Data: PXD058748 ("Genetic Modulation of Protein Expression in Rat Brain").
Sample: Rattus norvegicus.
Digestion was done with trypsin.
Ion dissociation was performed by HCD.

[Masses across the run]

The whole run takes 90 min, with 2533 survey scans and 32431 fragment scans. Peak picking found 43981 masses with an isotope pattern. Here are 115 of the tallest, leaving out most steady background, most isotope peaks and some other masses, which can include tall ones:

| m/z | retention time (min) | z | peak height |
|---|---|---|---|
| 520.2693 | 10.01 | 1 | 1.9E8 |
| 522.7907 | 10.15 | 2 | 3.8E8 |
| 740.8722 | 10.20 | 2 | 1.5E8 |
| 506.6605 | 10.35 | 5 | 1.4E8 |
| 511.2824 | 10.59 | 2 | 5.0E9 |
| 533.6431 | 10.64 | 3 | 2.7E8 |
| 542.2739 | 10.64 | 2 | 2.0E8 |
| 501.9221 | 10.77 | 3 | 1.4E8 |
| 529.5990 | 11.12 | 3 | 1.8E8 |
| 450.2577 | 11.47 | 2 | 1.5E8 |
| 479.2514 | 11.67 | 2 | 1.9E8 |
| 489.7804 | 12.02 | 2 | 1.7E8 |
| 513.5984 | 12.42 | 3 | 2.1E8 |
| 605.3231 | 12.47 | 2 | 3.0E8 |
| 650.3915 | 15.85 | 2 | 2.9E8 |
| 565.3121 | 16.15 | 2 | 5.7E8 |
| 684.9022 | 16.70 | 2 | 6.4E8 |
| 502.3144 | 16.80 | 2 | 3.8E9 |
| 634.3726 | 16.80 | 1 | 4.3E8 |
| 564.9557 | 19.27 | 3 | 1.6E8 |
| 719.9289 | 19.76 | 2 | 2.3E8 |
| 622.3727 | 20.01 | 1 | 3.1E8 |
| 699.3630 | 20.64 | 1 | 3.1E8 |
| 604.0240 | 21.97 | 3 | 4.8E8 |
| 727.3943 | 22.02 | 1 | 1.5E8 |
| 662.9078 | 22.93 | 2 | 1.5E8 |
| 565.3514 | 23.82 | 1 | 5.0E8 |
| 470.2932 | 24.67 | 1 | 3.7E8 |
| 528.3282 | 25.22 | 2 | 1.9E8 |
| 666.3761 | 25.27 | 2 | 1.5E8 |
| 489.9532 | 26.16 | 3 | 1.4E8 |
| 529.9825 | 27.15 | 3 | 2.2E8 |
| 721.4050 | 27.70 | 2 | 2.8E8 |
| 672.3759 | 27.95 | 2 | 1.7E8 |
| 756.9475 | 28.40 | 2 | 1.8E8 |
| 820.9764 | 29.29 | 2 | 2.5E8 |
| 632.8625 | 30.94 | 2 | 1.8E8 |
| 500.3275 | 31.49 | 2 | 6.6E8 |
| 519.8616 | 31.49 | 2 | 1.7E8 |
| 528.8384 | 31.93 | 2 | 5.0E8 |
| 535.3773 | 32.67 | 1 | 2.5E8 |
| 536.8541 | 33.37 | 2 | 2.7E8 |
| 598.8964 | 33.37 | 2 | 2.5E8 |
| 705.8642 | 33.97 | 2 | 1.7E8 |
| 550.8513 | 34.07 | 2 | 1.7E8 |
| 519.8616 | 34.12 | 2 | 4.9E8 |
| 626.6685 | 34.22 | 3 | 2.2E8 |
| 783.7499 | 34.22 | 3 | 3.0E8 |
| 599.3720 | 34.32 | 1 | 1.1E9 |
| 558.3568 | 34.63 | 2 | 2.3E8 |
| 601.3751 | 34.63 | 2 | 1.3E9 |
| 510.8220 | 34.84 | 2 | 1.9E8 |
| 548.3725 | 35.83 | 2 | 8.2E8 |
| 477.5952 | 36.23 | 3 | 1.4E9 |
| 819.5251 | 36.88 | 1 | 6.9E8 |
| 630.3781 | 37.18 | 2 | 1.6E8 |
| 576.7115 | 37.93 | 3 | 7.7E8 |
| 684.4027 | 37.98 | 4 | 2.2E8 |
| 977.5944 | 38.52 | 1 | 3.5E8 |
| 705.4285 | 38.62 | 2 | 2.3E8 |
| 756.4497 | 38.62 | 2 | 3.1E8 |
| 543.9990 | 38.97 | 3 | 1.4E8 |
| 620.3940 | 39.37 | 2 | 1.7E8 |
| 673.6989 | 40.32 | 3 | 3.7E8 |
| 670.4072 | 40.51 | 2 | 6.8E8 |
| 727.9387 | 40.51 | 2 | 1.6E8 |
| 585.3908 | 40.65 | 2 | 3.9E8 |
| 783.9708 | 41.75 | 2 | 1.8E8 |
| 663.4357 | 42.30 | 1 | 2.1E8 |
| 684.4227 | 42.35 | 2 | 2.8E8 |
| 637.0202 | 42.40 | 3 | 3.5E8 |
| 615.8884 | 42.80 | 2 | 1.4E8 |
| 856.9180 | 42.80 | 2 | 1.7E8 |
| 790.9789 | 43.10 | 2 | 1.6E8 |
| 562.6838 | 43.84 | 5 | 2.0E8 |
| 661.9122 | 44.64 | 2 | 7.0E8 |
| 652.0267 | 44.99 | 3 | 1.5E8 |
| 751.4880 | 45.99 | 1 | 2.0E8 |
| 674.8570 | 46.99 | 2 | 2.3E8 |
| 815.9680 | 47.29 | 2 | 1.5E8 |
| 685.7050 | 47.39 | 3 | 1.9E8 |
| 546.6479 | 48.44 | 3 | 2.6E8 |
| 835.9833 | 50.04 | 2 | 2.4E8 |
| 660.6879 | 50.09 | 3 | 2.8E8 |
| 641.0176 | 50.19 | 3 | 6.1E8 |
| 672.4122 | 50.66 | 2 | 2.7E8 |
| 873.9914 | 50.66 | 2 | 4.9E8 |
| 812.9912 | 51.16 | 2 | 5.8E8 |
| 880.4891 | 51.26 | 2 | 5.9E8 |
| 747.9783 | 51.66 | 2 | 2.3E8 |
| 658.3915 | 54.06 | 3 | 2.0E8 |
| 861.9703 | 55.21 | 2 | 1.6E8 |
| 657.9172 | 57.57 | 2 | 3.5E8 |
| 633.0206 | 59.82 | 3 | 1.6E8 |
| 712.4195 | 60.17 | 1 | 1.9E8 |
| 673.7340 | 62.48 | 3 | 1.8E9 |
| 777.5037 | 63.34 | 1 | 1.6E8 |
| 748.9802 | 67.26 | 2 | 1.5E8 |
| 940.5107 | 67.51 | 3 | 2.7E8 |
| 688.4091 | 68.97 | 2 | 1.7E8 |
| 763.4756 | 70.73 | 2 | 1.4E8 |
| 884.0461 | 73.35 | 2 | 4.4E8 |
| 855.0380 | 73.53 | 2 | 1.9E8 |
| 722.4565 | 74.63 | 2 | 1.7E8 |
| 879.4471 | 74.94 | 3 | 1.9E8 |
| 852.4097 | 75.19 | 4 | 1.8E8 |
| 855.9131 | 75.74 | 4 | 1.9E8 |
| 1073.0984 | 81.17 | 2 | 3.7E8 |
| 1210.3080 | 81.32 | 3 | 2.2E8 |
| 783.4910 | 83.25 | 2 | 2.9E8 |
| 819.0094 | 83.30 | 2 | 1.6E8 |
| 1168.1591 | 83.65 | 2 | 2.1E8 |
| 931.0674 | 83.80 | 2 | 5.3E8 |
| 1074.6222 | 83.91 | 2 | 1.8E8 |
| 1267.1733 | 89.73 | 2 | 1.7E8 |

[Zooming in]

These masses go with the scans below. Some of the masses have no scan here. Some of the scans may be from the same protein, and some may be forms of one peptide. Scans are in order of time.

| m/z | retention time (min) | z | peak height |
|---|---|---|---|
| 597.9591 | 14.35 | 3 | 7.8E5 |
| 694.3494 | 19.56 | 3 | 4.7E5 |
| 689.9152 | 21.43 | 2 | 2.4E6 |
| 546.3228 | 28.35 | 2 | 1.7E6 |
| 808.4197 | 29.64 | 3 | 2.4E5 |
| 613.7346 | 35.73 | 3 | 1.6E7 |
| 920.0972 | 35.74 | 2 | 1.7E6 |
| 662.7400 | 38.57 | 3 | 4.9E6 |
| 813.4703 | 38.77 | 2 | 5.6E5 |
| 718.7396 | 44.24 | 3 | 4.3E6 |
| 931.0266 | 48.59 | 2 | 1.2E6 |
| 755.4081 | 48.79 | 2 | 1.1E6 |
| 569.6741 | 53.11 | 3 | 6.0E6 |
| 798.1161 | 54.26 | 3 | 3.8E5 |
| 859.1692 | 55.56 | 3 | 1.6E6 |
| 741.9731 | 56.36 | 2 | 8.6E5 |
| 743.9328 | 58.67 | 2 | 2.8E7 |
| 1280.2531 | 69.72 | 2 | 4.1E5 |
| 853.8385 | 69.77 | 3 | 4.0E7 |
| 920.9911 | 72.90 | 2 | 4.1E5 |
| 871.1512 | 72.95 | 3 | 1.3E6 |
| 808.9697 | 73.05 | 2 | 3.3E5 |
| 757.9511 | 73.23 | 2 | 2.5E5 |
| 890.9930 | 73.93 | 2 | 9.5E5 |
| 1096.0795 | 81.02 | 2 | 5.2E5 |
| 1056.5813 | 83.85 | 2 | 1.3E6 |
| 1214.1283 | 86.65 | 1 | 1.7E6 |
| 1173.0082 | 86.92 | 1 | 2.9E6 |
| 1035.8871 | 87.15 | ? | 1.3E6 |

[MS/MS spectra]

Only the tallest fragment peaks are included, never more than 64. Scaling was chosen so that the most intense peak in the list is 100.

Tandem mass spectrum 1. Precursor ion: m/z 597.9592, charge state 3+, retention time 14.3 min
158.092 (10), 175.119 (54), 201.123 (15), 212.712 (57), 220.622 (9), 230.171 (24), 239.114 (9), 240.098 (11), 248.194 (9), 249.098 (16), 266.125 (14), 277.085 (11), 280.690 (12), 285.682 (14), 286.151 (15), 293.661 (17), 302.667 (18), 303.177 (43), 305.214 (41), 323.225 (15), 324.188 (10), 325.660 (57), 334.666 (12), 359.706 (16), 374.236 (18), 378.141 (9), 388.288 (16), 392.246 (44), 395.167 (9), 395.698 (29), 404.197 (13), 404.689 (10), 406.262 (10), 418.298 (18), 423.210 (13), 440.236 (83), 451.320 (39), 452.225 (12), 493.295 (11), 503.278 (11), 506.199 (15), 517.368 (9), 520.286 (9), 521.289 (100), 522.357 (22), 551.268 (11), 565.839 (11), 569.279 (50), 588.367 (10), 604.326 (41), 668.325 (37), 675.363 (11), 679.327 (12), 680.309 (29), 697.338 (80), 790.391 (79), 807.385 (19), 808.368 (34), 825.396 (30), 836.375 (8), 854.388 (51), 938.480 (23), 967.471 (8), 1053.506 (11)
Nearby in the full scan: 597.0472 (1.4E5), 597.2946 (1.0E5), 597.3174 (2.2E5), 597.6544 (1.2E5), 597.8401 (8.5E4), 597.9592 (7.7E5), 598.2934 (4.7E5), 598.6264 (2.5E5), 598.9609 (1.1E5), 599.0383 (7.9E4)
Assignments: {"b2": 521.29, "y3": 440.24, "y5": 697.34, "b5-CH4SO": 790.39, "y1": 175.12, "b5": 854.39, "y4": 569.28, "b1": 392.25, "y2": 303.18, "b3-CH4SO": 604.33, "cleaved tag": 305.21, "b3": 668.33, "y6-NH3": 808.37, "y6": 825.40, "y5-NH3": 680.31, "y7": 938.48, "y6-H2O": 807.39, "y2-NH3": 286.15, "HQ internal": 266.13, "y6-H2O++": 404.20, "y3-NH3": 423.21, "y5-H2O": 679.33, "a2": 493.30, "y4-H2O": 551.27, "b2-H2O": 503.28, "y8": 1053.51, "b4-CH4SO": 675.36, "EM[Oxidation] internal": 277.09, "y6-NH3++": 404.69, "y1-NH3": 158.09, "QEH internal": 395.17, "y3++": 220.62, "b5-H2O": 836.38, "b6": 967.47}
Best match: [TMTpro]-SEM[Oxidation]ADLQQEHQR (99%)

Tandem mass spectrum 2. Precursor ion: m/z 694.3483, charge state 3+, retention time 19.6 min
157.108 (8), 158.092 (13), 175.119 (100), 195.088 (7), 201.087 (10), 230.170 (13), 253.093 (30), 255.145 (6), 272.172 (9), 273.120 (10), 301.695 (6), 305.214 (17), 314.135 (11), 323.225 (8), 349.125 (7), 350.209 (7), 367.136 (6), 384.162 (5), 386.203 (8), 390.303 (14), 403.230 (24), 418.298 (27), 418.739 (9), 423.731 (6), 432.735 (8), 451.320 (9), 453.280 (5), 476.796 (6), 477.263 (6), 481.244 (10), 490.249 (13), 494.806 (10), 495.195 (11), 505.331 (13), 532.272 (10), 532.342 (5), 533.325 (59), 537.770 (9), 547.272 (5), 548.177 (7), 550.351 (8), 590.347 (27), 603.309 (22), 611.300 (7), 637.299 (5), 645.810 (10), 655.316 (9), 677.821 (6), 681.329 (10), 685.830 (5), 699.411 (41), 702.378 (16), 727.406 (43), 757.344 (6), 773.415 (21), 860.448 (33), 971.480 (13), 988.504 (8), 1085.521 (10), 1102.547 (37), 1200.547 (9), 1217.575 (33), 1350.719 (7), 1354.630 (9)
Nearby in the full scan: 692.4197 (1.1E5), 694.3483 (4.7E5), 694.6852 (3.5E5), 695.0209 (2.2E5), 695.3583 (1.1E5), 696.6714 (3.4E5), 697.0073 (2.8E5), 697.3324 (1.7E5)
Assignments: {"y1": 175.12, "b2": 533.33, "b4": 727.41, "a4": 699.41, "y10": 1102.55, "y11": 1217.58, "y8": 860.45, "HD internal": 253.09, "b3": 590.35, "b1": 418.30, "y3": 403.23, "y5": 603.31, "y7": 773.42, "cleaved tag": 305.21, "y6": 702.38, "a1": 390.30, "a2": 505.33, "y1-NH3": 158.09, "b6++": 490.25, "y9-NH3": 971.48, "HDNQ internal": 495.20, "b9-H2O++": 645.81, "AE internal": 201.09, "b6-H2O++": 481.24, "y4": 532.27, "y10-NH3": 1085.52, "y2-NH3": 273.12, "b10-H2O++": 681.33, "y11-NH3": 1200.55, "y12": 1354.63, "y9": 988.50, "y1-H2O": 157.11, "y3-NH3": 386.20, "b5++": 432.74, "b8++": 611.30, "GH internal": 195.09, "HDN internal": 367.14, "y12++": 677.82, "b5-H2O++": 423.73, "b7++": 547.27}
Best match: [TMTpro]-IDGHHDNQSAVAELDR (99%)

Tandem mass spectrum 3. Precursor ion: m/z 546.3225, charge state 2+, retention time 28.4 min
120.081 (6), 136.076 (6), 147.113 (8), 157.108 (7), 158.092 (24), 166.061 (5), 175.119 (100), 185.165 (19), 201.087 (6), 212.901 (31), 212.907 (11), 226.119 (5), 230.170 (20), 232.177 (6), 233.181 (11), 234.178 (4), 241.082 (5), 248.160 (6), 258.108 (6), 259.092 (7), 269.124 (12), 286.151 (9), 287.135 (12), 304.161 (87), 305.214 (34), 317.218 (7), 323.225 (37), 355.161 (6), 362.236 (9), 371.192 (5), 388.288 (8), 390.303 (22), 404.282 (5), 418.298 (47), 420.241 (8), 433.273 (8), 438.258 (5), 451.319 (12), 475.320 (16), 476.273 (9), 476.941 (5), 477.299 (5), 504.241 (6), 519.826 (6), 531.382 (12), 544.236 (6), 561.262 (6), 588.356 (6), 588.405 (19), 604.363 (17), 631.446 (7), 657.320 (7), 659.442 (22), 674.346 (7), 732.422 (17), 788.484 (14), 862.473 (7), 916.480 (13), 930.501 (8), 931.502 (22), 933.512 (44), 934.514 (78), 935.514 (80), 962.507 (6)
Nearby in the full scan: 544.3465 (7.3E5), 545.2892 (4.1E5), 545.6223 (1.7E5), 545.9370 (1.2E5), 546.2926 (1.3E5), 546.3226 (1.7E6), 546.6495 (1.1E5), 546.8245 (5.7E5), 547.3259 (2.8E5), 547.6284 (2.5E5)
Assignments: {"y1": 175.12, "y2": 304.16, "b1": 418.30, "cleaved tag": 305.21, "y1-NH3": 158.09, "a1": 390.30, "b4": 659.44, "b3": 588.41, "b5": 788.48, "y2-NH3": 287.14, "b2": 531.38, "y2-H2O": 286.15, "a4": 631.45, "y6": 674.35, "y1-H2O": 157.11, "y6-NH3": 657.32, "y5": 561.26, "GAE internal": 258.11, "y5-NH3": 544.24, "y4": 504.24, "LGAE internal": 371.19}
Best match: [TMTpro]-LLGAEER (98%)

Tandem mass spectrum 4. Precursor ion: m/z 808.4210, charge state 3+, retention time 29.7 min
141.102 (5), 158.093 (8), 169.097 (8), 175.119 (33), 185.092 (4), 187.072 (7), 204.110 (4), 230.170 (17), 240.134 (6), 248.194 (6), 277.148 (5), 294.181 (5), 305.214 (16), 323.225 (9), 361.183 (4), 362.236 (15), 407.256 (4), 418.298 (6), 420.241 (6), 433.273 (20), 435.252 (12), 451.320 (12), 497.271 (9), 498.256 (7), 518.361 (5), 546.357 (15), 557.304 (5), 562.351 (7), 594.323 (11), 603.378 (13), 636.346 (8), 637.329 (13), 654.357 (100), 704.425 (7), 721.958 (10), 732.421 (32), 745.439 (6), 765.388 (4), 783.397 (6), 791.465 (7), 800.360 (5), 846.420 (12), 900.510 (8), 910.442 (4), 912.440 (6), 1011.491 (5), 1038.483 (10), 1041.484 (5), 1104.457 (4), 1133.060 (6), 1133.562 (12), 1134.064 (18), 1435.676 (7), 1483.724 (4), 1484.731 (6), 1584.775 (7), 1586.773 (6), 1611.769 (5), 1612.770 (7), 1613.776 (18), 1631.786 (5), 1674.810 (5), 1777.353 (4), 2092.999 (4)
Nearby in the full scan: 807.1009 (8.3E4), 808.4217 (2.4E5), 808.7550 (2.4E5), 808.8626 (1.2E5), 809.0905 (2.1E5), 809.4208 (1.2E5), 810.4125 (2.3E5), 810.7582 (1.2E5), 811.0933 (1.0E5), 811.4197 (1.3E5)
Assignments: {"y6": 654.36, "y1": 175.12, "b5": 732.42, "b2": 433.27, "cleaved tag": 305.21, "b1": 362.24, "b3": 546.36, "y6-NH3": 637.33, "b4": 603.38, "y16++": 846.42, "y1-NH3": 158.09, "b7": 900.51, "PA internal": 169.10, "y6-H2O": 636.35, "GE internal": 187.07, "a5": 704.43, "y13-NH3": 1435.68, "PAA internal": 240.13, "y8": 912.44, "y7": 783.40, "y9": 1041.48, "y16-NH3": 1674.81, "PA-CO internal": 141.10, "PPV internal": 294.18, "y5": 557.30, "a3": 518.36, "y3": 361.18, "PS internal": 185.09, "y7-H2O": 765.39}
Best match: [TMTpro]-GAIGEPAAPSAREEEPPVGER (99%)

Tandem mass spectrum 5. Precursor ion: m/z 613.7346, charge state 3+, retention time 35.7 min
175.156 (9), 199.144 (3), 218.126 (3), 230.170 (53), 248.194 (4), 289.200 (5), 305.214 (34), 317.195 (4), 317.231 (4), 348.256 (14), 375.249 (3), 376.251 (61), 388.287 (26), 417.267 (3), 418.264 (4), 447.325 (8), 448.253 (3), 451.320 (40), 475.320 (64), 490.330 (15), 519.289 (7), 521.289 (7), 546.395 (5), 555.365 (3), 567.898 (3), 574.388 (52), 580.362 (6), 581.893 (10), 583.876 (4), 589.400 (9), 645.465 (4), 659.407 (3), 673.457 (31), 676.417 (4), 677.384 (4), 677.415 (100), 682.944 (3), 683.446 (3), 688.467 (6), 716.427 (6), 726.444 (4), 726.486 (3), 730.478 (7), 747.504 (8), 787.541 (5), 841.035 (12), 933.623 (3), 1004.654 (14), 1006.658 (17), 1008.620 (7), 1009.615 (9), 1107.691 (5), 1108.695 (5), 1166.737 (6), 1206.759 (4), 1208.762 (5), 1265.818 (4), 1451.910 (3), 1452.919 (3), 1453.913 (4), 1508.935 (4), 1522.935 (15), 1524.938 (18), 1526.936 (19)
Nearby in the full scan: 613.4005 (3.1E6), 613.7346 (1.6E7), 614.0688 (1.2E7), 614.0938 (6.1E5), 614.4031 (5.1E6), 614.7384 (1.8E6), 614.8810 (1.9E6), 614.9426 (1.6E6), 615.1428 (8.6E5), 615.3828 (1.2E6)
Assignments: {"y3": 677.42, "b2": 475.32, "b1": 376.25, "b3": 574.39, "y1": 451.32, "cleaved tag": 305.21, "b4": 673.46, "GK[TMTpro] internal": 490.33, "a1": 348.26, "b6++": 581.89, "VGK[TMTpro] internal": 589.40, "a2": 447.33, "b5": 730.48, "VVGK[TMTpro] internal": 688.47, "y5": 1166.74, "GK[TMTpro]PE internal": 716.43, "y2": 580.36, "a3": 546.40, "a4": 645.47, "y6": 1265.82, "y5++": 583.88, "y4++": 555.37, "y7++ isotope": 683.45, "y7++": 682.94, "y3-H2O": 659.41, "VV internal": 199.14}
Best match: [TMTpro]-AVVVGK[TMTpro]PEK[TMTpro] (99%)

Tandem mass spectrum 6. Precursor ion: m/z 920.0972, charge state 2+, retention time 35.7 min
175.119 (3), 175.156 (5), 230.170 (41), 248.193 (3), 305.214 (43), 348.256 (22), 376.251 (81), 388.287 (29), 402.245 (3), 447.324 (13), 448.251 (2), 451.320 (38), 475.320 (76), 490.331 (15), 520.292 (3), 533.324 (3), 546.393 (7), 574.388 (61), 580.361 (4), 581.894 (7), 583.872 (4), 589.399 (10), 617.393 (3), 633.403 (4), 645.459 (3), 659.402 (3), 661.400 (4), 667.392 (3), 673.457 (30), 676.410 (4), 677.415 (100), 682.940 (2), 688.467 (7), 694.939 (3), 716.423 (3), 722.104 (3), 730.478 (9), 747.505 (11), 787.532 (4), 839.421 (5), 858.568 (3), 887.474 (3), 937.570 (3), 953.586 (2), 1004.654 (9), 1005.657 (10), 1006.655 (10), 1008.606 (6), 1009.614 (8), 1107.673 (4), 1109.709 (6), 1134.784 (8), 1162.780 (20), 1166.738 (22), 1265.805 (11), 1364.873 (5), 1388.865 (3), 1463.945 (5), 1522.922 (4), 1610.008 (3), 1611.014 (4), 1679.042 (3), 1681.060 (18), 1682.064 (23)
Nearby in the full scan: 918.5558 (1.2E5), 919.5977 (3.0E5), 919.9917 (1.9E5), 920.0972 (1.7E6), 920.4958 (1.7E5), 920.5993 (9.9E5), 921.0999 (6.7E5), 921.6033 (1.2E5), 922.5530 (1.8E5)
Same neutral mass as scan 5, in a different charge state and at about the same time. Recurring here: that scan's b6++, y1, y2, y3, y5, y5++, y6 and y7++.
Assignments: {"y3": 677.42, "b1": 376.25, "b2": 475.32, "b3": 574.39, "cleaved tag": 305.21, "y1": 451.32, "b4": 673.46, "a1": 348.26, "y5": 1166.74, "b6": 1162.78, "GK[TMTpro] internal": 490.33, "a2": 447.32, "y6": 1265.81, "VGK[TMTpro] internal": 589.40, "b5": 730.48, "a6": 1134.78, "a3": 546.39, "b6++": 581.89, "VVGK[TMTpro] internal": 688.47, "y4": 1109.71, "y8": 1463.95, "y7": 1364.87, "y2": 580.36, "y5++": 583.87, "y6++": 633.40, "a4": 645.46, "y3-H2O": 659.40, "GK[TMTpro]PE internal": 716.42, "b8": 1388.87, "b8++": 694.94, "y7++": 682.94}
Best match: [TMTpro]-AVVVGK[TMTpro]PEK[TMTpro] (99%)

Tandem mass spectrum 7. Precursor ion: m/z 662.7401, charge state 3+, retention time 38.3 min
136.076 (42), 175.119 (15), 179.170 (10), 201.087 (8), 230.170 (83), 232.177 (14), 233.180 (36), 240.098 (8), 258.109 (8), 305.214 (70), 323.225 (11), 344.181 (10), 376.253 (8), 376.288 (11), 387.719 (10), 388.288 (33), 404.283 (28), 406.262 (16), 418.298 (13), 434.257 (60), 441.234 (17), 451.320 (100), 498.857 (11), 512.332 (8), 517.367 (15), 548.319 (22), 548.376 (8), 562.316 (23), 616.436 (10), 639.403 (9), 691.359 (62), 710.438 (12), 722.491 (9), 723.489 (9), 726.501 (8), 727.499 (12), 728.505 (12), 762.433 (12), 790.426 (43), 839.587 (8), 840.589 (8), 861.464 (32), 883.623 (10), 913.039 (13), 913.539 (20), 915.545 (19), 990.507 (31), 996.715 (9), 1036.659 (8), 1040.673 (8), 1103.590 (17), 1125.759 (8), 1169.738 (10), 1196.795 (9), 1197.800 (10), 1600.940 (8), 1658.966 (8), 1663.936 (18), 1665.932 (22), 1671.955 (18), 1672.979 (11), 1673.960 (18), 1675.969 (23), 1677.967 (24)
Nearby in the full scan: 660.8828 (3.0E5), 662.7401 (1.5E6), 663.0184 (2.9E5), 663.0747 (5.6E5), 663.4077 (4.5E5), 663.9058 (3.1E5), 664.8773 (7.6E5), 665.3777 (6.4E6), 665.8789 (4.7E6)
Assignments: {"y1": 451.32, "cleaved tag": 305.21, "b3": 691.36, "b1": 434.26, "b4": 790.43, "b5": 861.46, "b6": 990.51, "b2": 562.32, "b7": 1103.59, "a1": 406.26, "a4": 762.43, "y3++": 498.86, "y5 isotope": 1197.80, "y2": 883.62, "y3": 996.72, "y5": 1196.80, "y4": 1125.76}
Best match: [TMTpro]-EQEVAELK[TMTpro]K[TMTpro] (99%)

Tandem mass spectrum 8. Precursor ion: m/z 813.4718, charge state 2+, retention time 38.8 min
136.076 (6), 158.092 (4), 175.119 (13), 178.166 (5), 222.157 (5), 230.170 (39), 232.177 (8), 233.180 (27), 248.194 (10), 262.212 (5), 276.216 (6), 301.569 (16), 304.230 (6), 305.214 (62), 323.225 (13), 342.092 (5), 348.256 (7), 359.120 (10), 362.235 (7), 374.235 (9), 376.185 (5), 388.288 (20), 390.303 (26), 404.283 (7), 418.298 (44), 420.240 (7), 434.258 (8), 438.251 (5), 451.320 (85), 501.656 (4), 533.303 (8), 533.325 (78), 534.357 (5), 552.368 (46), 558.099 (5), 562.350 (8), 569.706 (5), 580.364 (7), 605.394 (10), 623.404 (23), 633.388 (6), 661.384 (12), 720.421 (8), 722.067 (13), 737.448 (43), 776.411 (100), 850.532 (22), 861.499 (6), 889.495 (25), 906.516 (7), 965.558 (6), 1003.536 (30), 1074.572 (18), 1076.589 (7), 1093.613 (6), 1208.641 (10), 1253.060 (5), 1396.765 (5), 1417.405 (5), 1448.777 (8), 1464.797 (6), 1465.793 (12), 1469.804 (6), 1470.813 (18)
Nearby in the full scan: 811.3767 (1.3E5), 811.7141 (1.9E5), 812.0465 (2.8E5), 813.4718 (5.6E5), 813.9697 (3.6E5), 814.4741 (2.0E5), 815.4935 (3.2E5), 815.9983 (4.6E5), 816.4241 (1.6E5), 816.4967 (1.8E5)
Assignments: {"b4": 776.41, "y1": 451.32, "b2": 533.33, "cleaved tag": 305.21, "y2": 552.37, "b1": 418.30, "y4": 737.45, "b6": 1003.54, "a1": 390.30, "b5": 889.50, "y3": 623.40, "y5": 850.53, "b7": 1074.57, "b3": 661.38, "y8": 1208.64, "DQD internal": 359.12, "y3-H2O": 605.39, "y4-NH3": 720.42, "y7-NH3": 1076.59, "y6": 965.56, "a5": 861.50, "y7": 1093.61, "a3": 633.39, "y2-H2O": 534.36}
Best match: [TMTpro]-LDQDINATK[TMTpro] (99%)

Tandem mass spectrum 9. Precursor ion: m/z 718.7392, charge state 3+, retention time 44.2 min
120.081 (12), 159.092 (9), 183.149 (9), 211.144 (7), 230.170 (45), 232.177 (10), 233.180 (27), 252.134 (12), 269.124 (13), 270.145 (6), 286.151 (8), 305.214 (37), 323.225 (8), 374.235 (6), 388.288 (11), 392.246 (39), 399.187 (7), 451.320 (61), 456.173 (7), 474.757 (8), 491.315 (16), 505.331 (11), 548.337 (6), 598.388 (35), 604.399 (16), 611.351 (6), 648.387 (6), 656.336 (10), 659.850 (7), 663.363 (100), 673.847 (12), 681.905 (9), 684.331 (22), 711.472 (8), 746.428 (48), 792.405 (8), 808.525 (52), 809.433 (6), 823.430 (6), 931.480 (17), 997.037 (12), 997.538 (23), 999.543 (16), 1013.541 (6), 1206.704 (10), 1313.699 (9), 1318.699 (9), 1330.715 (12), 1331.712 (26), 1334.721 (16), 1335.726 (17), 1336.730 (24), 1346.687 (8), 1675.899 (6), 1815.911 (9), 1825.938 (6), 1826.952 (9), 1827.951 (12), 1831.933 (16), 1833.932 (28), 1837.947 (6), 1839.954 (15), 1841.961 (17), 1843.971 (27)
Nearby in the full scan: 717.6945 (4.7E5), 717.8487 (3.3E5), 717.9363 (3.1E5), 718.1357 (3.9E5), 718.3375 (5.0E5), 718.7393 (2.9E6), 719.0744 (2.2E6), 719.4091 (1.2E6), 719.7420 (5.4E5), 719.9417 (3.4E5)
Assignments: {"b4": 663.36, "y1": 451.32, "y4": 808.53, "y10++": 746.43, "b1": 392.25, "cleaved tag": 305.21, "y2": 598.39, "b6-NH3": 931.48, "b2": 491.32, "PAT-H2O internal": 252.13, "b10++": 673.85, "immonium F": 120.08, "y8": 1206.70, "PL-CO internal": 183.15, "a10": 1318.70, "y9++": 681.91, "ER internal": 286.15, "b6++": 474.76, "b5": 792.41, "y3": 711.47, "b10": 1346.69, "PL internal": 211.14, "PATE internal": 399.19, "b3": 548.34, "PAT internal": 270.15}
Best match: [TMTpro]-SVGDERPATEPLFK[TMTpro] (99%)

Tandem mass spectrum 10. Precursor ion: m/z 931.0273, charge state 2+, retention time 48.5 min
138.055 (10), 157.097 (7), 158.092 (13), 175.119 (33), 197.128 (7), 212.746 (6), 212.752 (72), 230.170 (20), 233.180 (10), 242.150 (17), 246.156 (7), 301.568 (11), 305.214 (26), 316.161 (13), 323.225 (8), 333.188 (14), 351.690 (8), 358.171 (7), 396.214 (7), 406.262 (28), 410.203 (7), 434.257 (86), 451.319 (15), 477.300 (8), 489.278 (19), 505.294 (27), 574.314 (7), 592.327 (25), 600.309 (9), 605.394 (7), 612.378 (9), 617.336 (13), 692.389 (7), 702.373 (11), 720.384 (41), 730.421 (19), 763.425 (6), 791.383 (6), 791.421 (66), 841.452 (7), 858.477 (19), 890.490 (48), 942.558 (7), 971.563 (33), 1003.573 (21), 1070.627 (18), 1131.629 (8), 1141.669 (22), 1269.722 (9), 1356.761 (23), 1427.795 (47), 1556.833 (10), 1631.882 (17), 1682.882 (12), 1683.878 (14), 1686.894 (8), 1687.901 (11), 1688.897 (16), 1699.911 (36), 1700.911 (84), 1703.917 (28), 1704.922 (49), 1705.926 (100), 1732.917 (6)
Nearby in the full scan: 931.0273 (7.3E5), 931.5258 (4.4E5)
Assignments: {"b1": 434.26, "b5": 791.42, "b6": 890.49, "y14": 1427.80, "b4": 720.38, "y1": 175.12, "y9": 971.56, "a1": 406.26, "b2": 505.29, "cleaved tag": 305.21, "b3": 592.33, "y13": 1356.76, "y11": 1141.67, "b7": 1003.57, "y8": 858.48, "y5": 489.28, "y7": 730.42, "y10": 1070.63, "IQ internal": 242.15, "y3": 333.19, "y6": 617.34, "y1-NH3": 158.09, "y3-NH3": 316.16, "b4-H2O": 702.37, "y12": 1269.72, "y6-NH3": 600.31, "a2": 477.30, "b8": 1131.63, "y8-NH3": 841.45, "y2": 246.16, "ASQA internal": 358.17, "b3-H2O": 574.31, "GV internal": 157.10, "a4": 692.39, "a5": 763.43}
Best match: [TMTpro]-EASQAVIQLQGVSAR (99%)

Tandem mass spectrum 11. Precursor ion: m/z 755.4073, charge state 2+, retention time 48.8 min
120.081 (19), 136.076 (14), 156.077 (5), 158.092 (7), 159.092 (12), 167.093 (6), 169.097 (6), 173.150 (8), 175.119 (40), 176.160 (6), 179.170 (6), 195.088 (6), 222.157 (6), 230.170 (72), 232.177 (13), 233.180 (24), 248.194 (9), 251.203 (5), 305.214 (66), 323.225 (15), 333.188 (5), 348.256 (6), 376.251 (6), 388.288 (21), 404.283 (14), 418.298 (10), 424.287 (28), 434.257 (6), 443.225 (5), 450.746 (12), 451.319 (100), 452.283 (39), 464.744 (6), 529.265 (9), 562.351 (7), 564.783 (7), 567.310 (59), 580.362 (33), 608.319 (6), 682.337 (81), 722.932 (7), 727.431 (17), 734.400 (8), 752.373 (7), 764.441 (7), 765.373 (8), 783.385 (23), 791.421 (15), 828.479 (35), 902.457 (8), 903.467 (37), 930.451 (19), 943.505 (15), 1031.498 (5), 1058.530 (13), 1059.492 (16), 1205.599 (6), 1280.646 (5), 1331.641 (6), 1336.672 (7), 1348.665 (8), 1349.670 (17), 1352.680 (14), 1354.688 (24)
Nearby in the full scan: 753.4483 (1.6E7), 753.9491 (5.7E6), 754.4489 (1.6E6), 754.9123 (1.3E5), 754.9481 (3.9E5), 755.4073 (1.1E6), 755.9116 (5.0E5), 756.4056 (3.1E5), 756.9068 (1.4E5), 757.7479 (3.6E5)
Assignments: {"y1": 451.32, "b3": 682.34, "cleaved tag": 305.21, "b2": 567.31, "b1": 452.28, "y4": 828.48, "y2": 580.36, "a1": 424.29, "b4": 783.39, "b5": 930.45, "immonium F": 120.08, "y3": 727.43, "b6": 1059.49, "y5": 943.51, "y6": 1058.53, "b4-H2O": 765.37, "a5": 902.46, "y2-H2O": 562.35, "a6": 1031.50}
Best match: [TMTpro]-FDDTFEK[TMTpro] (99%)

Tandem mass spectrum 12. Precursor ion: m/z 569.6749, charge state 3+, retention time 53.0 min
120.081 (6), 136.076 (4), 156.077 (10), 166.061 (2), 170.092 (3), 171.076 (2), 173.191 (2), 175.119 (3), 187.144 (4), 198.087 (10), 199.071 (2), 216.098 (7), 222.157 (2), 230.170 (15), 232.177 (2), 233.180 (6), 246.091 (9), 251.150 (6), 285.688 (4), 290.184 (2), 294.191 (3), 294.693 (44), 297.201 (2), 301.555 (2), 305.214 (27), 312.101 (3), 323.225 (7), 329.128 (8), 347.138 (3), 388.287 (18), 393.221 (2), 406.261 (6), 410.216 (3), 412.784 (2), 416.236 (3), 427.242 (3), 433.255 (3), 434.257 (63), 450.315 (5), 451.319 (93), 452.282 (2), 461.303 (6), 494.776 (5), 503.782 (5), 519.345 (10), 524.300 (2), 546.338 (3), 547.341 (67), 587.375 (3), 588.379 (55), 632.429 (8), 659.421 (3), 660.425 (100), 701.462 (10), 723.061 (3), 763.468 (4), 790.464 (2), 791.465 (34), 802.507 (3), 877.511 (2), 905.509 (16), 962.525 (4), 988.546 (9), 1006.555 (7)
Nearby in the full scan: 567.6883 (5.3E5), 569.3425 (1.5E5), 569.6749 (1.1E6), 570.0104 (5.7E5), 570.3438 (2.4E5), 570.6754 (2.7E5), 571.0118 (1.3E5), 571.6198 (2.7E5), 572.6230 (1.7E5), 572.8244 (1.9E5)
Assignments: {"b3": 660.43, "y1": 451.32, "b2": 547.34, "b1": 434.26, "y2": 588.38, "y2++": 294.69, "b4": 791.47, "cleaved tag": 305.21, "b5": 905.51, "NT-H2O internal": 198.09, "a2": 519.35, "y3": 701.46, "MN internal": 246.09, "b6-H2O": 988.55, "MNT-H2O internal": 329.13, "a3": 632.43, "b6": 1006.56, "NT internal": 216.10, "a1": 406.26, "LH internal": 251.15, "a4": 763.47, "y4": 802.51, "MNT internal": 347.14, "a5": 877.51, "y6++": 524.30}
Best match: [TMTpro]-EILMNTLHK[TMTpro] (99%)

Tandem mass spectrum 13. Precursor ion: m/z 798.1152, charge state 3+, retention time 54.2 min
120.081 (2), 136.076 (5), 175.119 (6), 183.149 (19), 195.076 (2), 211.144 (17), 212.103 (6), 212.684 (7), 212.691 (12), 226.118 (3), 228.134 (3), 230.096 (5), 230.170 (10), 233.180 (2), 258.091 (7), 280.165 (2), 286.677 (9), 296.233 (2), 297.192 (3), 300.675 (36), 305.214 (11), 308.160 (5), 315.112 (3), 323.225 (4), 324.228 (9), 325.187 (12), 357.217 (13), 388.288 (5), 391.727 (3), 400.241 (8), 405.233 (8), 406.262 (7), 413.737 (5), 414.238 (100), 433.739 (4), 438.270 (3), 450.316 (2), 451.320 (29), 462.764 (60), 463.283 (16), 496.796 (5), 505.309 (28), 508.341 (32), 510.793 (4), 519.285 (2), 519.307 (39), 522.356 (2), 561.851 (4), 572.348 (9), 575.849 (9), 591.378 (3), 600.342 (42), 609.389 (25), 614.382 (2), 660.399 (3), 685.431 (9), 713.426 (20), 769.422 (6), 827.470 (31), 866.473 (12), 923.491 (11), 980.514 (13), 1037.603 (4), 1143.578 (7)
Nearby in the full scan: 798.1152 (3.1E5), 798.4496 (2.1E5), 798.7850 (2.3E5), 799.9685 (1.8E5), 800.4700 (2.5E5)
Assignments: {"b5++": 414.24, "b6++": 462.76, "b3": 600.34, "b7++": 519.31, "b3++": 300.68, "y2": 508.34, "b5": 827.47, "y1": 451.32, "y3": 609.39, "b4": 713.43, "PL-CO internal": 183.15, "PL internal": 211.14, "b2": 463.28, "b4++": 357.22, "y7": 980.51, "y5": 866.47, "INP internal": 325.19, "cleaved tag": 305.21, "y6": 923.49, "PLI internal": 324.23, "a4": 685.43, "a3": 572.35, "b8++": 575.85, "b5-H2O++": 405.23, "y8": 1143.58, "PC[Carbamidomethyl] internal": 258.09, "b1": 406.26, "NP internal": 212.10, "y4": 769.42, "immonium Y": 136.08, "PC[Carbamidomethyl]-CO internal": 230.10, "y5++": 433.74, "b7": 1037.60, "b7-NH3++": 510.79, "IN internal": 228.13, "GPC[Carbamidomethyl] internal": 315.11, "y3-H2O": 591.38, "INPL internal": 438.27}
Best match: [TMTpro]-TGHINPLIVYGGPC[Carbamidomethyl]TGK[TMTpro] (99%)

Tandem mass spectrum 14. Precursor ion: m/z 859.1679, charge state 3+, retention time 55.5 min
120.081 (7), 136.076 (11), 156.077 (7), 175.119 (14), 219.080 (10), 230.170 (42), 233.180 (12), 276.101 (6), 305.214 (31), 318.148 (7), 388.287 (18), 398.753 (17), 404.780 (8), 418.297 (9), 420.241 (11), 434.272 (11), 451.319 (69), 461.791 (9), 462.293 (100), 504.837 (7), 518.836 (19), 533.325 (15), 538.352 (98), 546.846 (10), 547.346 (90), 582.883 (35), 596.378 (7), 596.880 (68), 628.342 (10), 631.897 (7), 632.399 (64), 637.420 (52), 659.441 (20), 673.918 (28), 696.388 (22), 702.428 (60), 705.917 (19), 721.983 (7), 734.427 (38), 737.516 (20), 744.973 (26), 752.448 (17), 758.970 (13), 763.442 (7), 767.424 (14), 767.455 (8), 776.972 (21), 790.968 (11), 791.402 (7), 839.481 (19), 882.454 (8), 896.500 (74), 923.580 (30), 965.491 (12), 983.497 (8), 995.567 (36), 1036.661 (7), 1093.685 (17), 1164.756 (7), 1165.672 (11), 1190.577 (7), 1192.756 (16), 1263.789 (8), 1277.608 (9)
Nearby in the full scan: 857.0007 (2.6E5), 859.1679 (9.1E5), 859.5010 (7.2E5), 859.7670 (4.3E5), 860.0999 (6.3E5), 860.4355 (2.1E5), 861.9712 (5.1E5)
Assignments: {"b3++": 462.29, "y2": 538.35, "b5++": 547.35, "y6": 896.50, "y1": 451.32, "b6++": 596.88, "b7++": 632.40, "y3": 637.42, "b9++": 734.43, "y7": 995.57, "cleaved tag": 305.21, "b3": 923.58, "b1": 737.52, "b4++": 518.84, "y5": 839.48, "b8++": 705.92, "y4": 752.45, "b5": 1093.69, "b6": 1192.76, "y5++": 420.24, "y9": 1165.67, "b10++": 790.97, "AM[Oxidation] internal": 219.08, "b7": 1263.79, "b2++": 404.78, "b4": 1036.66, "a6": 1164.76, "VAM[Oxidation] internal": 318.15, "AM[Oxidation]G internal": 276.10}
Best match: [TMTpro]-K[TMTpro]ADIGVAM[Oxidation]GIVGSDVSK[TMTpro] (99%)

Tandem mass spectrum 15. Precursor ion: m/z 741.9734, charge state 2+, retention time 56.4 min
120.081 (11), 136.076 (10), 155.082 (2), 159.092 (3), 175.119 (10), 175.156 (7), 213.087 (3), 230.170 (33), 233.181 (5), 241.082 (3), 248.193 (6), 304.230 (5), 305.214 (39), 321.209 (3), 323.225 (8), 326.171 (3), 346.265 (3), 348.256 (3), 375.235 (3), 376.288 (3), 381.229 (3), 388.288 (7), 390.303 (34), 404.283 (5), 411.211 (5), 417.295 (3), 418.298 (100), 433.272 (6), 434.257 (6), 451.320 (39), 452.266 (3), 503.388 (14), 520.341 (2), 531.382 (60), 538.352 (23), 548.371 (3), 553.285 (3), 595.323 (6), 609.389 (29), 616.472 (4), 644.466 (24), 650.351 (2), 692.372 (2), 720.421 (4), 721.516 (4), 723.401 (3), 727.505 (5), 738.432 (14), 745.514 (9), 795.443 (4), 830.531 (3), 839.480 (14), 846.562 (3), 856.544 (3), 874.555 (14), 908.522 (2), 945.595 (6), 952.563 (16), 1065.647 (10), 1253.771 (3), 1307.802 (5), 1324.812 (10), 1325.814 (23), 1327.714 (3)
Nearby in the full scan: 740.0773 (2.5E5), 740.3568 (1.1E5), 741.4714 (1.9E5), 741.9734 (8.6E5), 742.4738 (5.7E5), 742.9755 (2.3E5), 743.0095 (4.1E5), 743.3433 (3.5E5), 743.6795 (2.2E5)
Assignments: {"b1": 418.30, "b2": 531.38, "cleaved tag": 305.21, "y1": 451.32, "a1": 390.30, "y3": 609.39, "b3": 644.47, "y2": 538.35, "y6": 952.56, "b5": 874.56, "y5": 839.48, "y4": 738.43, "a2": 503.39, "y7": 1065.65, "b4": 745.51, "b6": 945.60, "b4-H2O": 727.51, "a3": 616.47, "y4-H2O": 720.42, "b5-H2O": 856.54, "a5": 846.56, "y2-H2O": 520.34}
Best match: [TMTpro]-LILTEASK[TMTpro] (99%)

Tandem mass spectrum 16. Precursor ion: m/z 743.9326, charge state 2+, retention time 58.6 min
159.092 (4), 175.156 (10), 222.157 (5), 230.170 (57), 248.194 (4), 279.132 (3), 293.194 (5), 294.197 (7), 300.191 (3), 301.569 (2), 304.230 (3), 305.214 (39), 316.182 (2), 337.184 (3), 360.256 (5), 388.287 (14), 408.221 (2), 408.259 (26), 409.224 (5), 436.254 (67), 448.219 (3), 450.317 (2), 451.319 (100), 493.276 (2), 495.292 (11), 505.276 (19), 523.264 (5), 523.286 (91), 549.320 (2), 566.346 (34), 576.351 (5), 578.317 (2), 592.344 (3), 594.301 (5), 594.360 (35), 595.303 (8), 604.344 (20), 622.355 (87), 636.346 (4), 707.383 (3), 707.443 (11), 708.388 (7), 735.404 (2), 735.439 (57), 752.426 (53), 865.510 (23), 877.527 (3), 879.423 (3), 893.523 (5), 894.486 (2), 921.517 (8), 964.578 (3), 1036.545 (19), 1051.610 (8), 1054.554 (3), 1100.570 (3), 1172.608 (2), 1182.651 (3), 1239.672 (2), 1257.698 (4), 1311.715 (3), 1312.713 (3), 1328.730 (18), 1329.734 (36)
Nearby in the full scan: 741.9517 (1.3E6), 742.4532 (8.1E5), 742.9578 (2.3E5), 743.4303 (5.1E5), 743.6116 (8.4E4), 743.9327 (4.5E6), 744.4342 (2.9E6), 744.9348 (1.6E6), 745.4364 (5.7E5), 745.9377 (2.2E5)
Assignments: {"y1": 451.32, "b2": 523.29, "b3": 622.36, "b1": 436.25, "b4": 735.44, "y3": 752.43, "cleaved tag": 305.21, "a3": 594.36, "y2": 566.35, "a1": 408.26, "y4": 865.51, "b3-H2O": 604.34, "b2-H2O": 505.28, "b6": 1036.55, "a2": 495.29, "a4": 707.44, "y6": 1051.61, "b5": 921.52, "a5": 893.52, "immonium W": 159.09, "y5": 964.58, "SVI internal": 300.19, "y2-NH3": 549.32, "y3-NH3": 735.40}
Best match: [TMTpro]-MSVIWDK[TMTpro] (99%)

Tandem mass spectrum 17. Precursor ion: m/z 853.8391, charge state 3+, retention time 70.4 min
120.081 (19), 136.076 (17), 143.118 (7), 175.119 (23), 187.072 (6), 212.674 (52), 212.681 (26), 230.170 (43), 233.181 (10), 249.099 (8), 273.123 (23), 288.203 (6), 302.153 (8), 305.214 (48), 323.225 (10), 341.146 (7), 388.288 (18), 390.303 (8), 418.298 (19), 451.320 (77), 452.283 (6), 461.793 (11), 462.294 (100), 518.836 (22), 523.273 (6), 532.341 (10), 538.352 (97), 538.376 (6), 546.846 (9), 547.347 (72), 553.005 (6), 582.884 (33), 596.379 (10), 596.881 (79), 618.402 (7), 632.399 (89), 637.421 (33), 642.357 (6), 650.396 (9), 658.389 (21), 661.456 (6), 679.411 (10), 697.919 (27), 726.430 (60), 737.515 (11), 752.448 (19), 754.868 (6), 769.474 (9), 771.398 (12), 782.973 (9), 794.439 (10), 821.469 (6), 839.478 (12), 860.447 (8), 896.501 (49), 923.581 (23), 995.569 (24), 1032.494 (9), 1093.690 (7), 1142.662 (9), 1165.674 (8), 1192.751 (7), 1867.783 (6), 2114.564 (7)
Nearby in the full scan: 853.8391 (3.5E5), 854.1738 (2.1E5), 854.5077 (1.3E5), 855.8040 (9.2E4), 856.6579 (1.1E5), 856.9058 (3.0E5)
Compared with scan 14, this peptide measures about 15.99 Da lighter. Shared peaks include scan 14's y1, y2, y3, y4, y5, y6, y7 and y9. Moved by the same mass, divided by the ion's charge: that scan's b8++ to 697.92, b9++ to 726.43, b10++ to 782.97.
Assignments: {"b3++": 462.29, "y2": 538.35, "b7++": 632.40, "b6++": 596.88, "y1": 451.32, "b5++": 547.35, "b9++": 726.43, "y6": 896.50, "cleaved tag": 305.21, "y3": 637.42, "b8++": 697.92, "y7": 995.57, "b3": 923.58, "b4++": 518.84, "y4": 752.45, "y5": 839.48, "b1": 737.52, "b10++": 782.97, "y9": 1165.67, "VAM internal": 302.15, "b5": 1093.69, "b6": 1192.75, "AD internal": 187.07, "y5-H2O": 821.47}
Best match: [TMTpro]-K[TMTpro]ADIGVAMGIVGSDVSK[TMTpro] (99%)

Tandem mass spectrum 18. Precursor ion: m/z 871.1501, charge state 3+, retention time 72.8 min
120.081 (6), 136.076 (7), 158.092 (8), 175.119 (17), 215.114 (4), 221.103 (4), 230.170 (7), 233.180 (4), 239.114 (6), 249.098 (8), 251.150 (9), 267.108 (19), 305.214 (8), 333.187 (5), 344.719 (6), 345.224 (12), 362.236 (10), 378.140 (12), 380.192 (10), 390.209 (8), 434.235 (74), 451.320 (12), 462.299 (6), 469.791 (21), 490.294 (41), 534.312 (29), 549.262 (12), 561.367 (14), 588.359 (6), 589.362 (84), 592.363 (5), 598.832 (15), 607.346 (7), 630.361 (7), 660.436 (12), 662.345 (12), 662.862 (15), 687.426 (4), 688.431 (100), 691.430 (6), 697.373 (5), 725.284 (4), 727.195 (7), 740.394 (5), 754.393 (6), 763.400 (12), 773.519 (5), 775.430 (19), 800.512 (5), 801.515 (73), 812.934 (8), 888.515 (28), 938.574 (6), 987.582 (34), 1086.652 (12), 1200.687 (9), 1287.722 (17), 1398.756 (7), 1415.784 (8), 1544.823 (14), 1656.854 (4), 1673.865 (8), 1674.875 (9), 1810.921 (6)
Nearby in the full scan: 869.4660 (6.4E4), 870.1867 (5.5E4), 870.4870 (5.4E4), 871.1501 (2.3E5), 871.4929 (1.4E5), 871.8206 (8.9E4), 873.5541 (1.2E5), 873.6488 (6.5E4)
Assignments: {"b4": 688.43, "b3": 589.36, "y4": 434.24, "b5": 801.52, "b2": 490.29, "y9": 987.58, "b7++": 534.31, "y8": 888.52, "b6++": 469.79, "HE internal": 267.11, "y7": 775.43, "y1": 175.12, "y12": 1287.72, "b9++": 662.86, "b8++": 598.83, "a3": 561.37, "y14": 1544.82, "y6": 662.35, "b11++": 763.40, "a4": 660.44, "y10": 1086.65, "y5": 549.26, "LHE internal": 380.19, "b1": 362.24, "y15 isotope": 1674.88, "LH internal": 251.15, "y11": 1200.69, "y13": 1415.78, "y15": 1673.87, "HE-H2O internal": 249.10, "cleaved tag": 305.21, "y1-NH3": 158.09, "b12++": 812.93, "y13-NH3": 1398.76, "b6": 938.57, "HE-CO internal": 239.11, "y16": 1810.92, "b11-H2O++": 754.39, "a2": 462.30, "a5": 773.52, "b10-H2O++": 697.37, "y3": 333.19, "y15-NH3": 1656.85, "y2-NH3": 215.11}
Best match: [TMTpro]-GQVVLHEEQSNVVLLLDTTGR (99%)

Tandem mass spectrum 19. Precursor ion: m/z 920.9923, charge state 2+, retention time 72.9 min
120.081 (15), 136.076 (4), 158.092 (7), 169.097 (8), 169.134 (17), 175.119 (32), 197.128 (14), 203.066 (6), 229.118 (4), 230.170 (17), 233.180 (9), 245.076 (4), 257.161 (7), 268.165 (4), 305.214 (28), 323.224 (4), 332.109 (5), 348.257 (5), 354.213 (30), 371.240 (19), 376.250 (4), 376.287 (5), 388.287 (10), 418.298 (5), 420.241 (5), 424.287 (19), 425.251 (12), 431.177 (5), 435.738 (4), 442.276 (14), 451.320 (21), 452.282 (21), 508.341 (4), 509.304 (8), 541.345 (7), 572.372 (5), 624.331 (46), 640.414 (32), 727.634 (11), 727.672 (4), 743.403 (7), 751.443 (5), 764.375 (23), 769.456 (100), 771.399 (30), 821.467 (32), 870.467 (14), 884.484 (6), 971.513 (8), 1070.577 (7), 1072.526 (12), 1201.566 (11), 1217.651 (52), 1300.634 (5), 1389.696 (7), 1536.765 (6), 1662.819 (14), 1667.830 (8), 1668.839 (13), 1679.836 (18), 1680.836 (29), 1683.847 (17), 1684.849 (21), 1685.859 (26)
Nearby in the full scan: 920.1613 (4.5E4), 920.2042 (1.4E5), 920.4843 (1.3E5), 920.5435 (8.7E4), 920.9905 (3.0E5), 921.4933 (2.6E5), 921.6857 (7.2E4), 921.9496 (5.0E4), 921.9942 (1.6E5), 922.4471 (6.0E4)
Assignments: {"y7": 769.46, "y11": 1217.65, "b3": 624.33, "y1": 175.12, "y6": 640.41, "y3-NH3": 354.21, "b4": 771.40, "cleaved tag": 305.21, "b1": 452.28, "a1": 424.29, "y3": 371.24, "PV-CO internal": 169.13, "immonium F": 120.08, "y4": 442.28, "PV internal": 197.13, "b5": 870.47, "b7": 1072.53, "y4-NH3": 425.25, "b8": 1201.57, "y9": 971.51, "AP internal": 169.10, "b2": 509.30, "y13": 1389.70, "y1-NH3": 158.09, "y10": 1070.58, "y5": 541.35, "a4": 743.40, "y2-NH3": 257.16, "y8": 884.48, "SD internal": 203.07, "b9": 1300.63, "y7-H2O": 751.44, "SDE internal": 332.11, "VSDE internal": 431.18, "DE internal": 245.08, "VAP internal": 268.17, "EV internal": 229.12}
Best match: [TMTpro]-FGDFVSDEVVAPVR (99%)

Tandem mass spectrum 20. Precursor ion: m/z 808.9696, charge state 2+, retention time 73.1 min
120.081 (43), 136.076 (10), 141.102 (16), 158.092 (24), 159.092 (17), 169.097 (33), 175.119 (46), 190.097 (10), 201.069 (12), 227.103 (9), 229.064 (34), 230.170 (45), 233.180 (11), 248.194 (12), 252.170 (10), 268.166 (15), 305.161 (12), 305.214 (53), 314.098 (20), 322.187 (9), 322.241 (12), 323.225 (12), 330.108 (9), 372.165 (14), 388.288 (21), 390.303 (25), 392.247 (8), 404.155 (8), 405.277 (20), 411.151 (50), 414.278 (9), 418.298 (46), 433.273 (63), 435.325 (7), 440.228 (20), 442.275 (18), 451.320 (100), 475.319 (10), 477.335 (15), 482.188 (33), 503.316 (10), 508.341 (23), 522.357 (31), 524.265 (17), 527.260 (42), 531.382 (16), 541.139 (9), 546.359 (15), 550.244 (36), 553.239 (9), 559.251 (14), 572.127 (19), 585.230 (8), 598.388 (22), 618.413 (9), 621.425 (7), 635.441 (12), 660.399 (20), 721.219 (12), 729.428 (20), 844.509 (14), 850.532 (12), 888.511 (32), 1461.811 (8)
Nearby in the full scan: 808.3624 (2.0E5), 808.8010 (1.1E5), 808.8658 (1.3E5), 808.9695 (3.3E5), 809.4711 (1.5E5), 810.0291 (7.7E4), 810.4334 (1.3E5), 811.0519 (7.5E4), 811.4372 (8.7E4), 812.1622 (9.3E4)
Assignments: {"y1": 451.32, "b1": 433.27, "cleaved tag": 305.21, "immonium F": 120.08, "b5": 888.51, "y2": 598.39, "y3": 729.43, "a1": 405.28, "b3": 660.40, "b2": 546.36}
Best match: [TMTpro]-QLNLDMFK[TMTpro] (98%)

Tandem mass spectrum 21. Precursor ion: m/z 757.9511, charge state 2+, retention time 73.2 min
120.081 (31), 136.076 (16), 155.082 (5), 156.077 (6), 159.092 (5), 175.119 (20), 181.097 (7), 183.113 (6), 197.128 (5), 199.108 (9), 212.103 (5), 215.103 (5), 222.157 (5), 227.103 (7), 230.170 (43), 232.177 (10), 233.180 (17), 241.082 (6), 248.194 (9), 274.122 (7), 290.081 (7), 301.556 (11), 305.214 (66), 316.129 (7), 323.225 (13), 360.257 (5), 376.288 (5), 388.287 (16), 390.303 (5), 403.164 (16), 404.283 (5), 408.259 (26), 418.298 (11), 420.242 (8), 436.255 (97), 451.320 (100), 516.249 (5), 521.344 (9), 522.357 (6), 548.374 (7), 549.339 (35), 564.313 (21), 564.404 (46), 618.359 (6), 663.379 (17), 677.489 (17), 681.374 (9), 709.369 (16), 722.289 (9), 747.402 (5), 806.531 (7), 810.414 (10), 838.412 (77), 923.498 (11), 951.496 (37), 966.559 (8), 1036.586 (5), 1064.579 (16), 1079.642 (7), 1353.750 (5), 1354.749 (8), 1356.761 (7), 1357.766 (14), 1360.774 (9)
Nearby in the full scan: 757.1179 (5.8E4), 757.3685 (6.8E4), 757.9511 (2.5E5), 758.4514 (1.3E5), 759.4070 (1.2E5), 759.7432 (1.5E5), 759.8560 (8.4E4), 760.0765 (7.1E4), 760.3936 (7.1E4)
Assignments: {"y1": 451.32, "b1": 436.26, "b4": 838.41, "cleaved tag": 305.21, "y2": 564.40, "b5": 951.50, "b2": 549.34, "a1": 408.26, "y3": 677.49, "b3": 709.37, "LC[Carbamidomethyl]E internal": 403.16, "b6": 1064.58, "a5": 923.50, "a4": 810.41, "a3": 681.37, "a2": 521.34, "y5": 966.56, "LC[Carbamidomethyl] internal": 274.12, "y6": 1079.64, "y4": 806.53, "C[Carbamidomethyl]E internal": 290.08, "LC[Carbamidomethyl]EI internal": 516.25, "a6": 1036.59}
Best match: [TMTpro]-MLC[Carbamidomethyl]EILK[TMTpro] (99%)

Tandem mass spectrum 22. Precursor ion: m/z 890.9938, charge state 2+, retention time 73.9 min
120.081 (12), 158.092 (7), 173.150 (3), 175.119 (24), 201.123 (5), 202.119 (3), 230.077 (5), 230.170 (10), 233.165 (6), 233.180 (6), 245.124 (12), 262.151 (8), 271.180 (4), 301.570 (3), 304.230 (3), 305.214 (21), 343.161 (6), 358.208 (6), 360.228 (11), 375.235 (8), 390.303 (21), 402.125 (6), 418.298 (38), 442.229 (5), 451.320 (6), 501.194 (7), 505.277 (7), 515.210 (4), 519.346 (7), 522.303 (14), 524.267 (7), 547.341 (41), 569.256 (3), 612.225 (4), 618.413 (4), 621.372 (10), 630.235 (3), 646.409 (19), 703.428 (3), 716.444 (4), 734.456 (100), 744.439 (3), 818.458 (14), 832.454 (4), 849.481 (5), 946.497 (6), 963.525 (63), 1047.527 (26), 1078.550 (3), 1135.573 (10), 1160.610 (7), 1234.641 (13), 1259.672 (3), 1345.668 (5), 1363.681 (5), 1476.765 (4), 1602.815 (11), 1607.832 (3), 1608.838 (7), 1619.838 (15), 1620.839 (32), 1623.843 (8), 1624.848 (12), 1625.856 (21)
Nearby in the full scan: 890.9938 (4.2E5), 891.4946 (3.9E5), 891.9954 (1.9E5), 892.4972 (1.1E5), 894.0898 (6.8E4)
Assignments: {"y6": 734.46, "y8": 963.53, "b2": 547.34, "b1": 418.30, "b7": 1047.53, "y1": 175.12, "a1": 390.30, "cleaved tag": 305.21, "b3": 646.41, "y4": 522.30, "b5": 818.46, "y11": 1234.64, "y2-NH3": 245.12, "immonium F": 120.08, "LVF internal": 360.23, "y5": 621.37, "y10": 1135.57, "y2": 262.15, "y3": 375.24, "y1-NH3": 158.09, "y4-NH3": 505.28, "b8": 1160.61, "a2": 519.35, "GDND internal": 402.13, "y8-NH3": 946.50, "y3-NH3": 358.21, "NDL internal": 343.16, "y7": 849.48, "y12": 1363.68, "NDLV internal": 442.23, "DN internal": 230.08, "y12-H2O": 1345.67, "IS internal": 201.12, "a3": 618.41, "y6-H2O": 716.44, "y7-NH3": 832.45, "b9": 1259.67, "b4": 703.43, "y9": 1078.55}
Best match: [TMTpro]-LEVGDNDLVFISR (99%)

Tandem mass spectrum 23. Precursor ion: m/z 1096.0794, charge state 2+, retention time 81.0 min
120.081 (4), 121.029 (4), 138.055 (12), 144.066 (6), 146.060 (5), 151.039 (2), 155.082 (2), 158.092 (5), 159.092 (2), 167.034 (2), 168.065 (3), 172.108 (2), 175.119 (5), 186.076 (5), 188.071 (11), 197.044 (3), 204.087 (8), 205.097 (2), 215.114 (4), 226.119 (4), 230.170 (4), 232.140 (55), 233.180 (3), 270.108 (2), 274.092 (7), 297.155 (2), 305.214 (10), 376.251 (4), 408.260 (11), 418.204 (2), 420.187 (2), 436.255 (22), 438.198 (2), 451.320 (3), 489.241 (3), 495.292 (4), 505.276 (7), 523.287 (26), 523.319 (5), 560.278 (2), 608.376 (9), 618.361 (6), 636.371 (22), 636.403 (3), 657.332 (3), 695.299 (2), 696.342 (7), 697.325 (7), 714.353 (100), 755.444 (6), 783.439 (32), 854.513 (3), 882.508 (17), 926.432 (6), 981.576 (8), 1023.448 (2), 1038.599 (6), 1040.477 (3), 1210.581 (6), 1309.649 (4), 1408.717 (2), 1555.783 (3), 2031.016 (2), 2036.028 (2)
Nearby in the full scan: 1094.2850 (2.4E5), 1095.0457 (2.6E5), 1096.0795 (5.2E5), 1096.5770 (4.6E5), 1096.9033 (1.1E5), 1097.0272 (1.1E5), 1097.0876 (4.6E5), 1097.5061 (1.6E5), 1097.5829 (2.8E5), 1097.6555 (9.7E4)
Assignments: {"y8": 714.35, "y2": 232.14, "b4": 783.44, "b2": 523.29, "b1": 436.26, "b3": 636.37, "b5": 882.51, "a1": 408.26, "cleaved tag": 305.21, "a3": 608.38, "b6": 981.58, "y8-H2O": 696.34, "y8-NH3": 697.33, "b2-H2O": 505.28, "b3-H2O": 618.36, "b7": 1038.60, "y10": 926.43, "a4": 755.44, "y13": 1210.58, "y1-NH3": 158.09, "y1": 175.12, "y2-NH3": 215.11, "y14": 1309.65, "a2": 495.29, "immonium F": 120.08, "GPA internal": 226.12, "a5": 854.51, "y11": 1040.48, "y7": 657.33, "y16": 1555.78, "y5": 489.24, "y15": 1408.72, "y11-NH3": 1023.45, "GP internal": 155.08, "GPAA internal": 297.16, "y4": 418.20, "PDGPA internal": 438.20, "PDG internal": 270.11, "y6": 560.28}
Best match: [TMTpro]-MSIFVVGINPDGPAAADGR (99%)

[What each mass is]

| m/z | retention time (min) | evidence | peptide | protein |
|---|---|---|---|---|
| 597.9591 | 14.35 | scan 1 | [TMTpro]-SEM[Oxidation]ADLQQEHQR | Kif3a |
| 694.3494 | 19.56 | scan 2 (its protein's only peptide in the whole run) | [TMTpro]-IDGHHDNQSAVAELDR | Tp53bp2 (rests on one peptide) |
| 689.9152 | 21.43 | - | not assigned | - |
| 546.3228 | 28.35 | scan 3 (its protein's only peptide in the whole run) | [TMTpro]-LLGAEER | Septin4 (or a close relative) (rests on one peptide) |
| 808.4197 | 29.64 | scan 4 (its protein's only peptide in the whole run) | [TMTpro]-GAIGEPAAPSAREEEPPVGER | Ccsap (rests on one peptide) |
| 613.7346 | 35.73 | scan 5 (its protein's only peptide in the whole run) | [TMTpro]-AVVVGK[TMTpro]PEK[TMTpro] | Hdhd2 (rests on one peptide) |
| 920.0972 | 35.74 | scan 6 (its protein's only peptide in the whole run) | [TMTpro]-AVVVGK[TMTpro]PEK[TMTpro] | Hdhd2 (rests on one peptide) |
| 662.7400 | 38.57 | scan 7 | [TMTpro]-EQEVAELK[TMTpro]K[TMTpro] | Myh10 |
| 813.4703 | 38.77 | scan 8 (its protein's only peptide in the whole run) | [TMTpro]-LDQDINATK[TMTpro] | Trip10 (rests on one peptide) |
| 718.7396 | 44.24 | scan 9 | [TMTpro]-SVGDERPATEPLFK[TMTpro] | Spectrin beta chain (A6HCB4) |
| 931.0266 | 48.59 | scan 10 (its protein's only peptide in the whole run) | [TMTpro]-EASQAVIQLQGVSAR | Klhl26 (rests on one peptide) |
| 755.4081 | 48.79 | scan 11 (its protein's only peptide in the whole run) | [TMTpro]-FDDTFEK[TMTpro] | Nlk (rests on one peptide) |
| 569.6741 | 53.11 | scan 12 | [TMTpro]-EILMNTLHK[TMTpro] | Vwa8 |
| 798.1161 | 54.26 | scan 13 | [TMTpro]-TGHINPLIVYGGPC[Carbamidomethyl]TGK[TMTpro] | Nwd2 |
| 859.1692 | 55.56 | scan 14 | [TMTpro]-K[TMTpro]ADIGVAM[Oxidation]GIVGSDVSK[TMTpro] | Atp1a1 |
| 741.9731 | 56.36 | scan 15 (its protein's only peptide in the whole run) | [TMTpro]-LILTEASK[TMTpro] | Dnajc11 (rests on one peptide) |
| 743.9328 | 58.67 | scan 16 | [TMTpro]-MSVIWDK[TMTpro] | Dpysl2 (or a close relative) |
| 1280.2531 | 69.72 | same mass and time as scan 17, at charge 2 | [TMTpro]-K[TMTpro]ADIGVAMGIVGSDVSK[TMTpro] | Atp1a1 |
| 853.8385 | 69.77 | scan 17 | [TMTpro]-K[TMTpro]ADIGVAMGIVGSDVSK[TMTpro] | Atp1a1 |
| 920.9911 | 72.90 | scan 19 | [TMTpro]-FGDFVSDEVVAPVR | Btaf1 |
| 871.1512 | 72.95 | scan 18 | [TMTpro]-GQVVLHEEQSNVVLLLDTTGR | Vwa8 |
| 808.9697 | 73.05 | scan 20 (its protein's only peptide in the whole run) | [TMTpro]-QLNLDMFK[TMTpro] | Clvs1 (rests on one peptide) |
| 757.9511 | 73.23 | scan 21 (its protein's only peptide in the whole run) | [TMTpro]-MLC[Carbamidomethyl]EILK[TMTpro] | Elmo1 (rests on one peptide) |
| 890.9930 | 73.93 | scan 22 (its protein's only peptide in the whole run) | [TMTpro]-LEVGDNDLVFISR | Lingo3 (rests on one peptide) |
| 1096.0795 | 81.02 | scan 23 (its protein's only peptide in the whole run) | [TMTpro]-MSIFVVGINPDGPAAADGR | Patj (rests on one peptide) |
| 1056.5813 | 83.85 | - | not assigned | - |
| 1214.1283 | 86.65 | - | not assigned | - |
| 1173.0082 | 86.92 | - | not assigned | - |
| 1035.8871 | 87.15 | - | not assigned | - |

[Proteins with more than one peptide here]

- Scans 12 and 18: 2 peptides of von Willebrand factor A domain-containing protein 8 (Vwa8, A0A0G2K3W1). These scans cover residues 1013-1021 and 1179-1199 of its 1905 residues.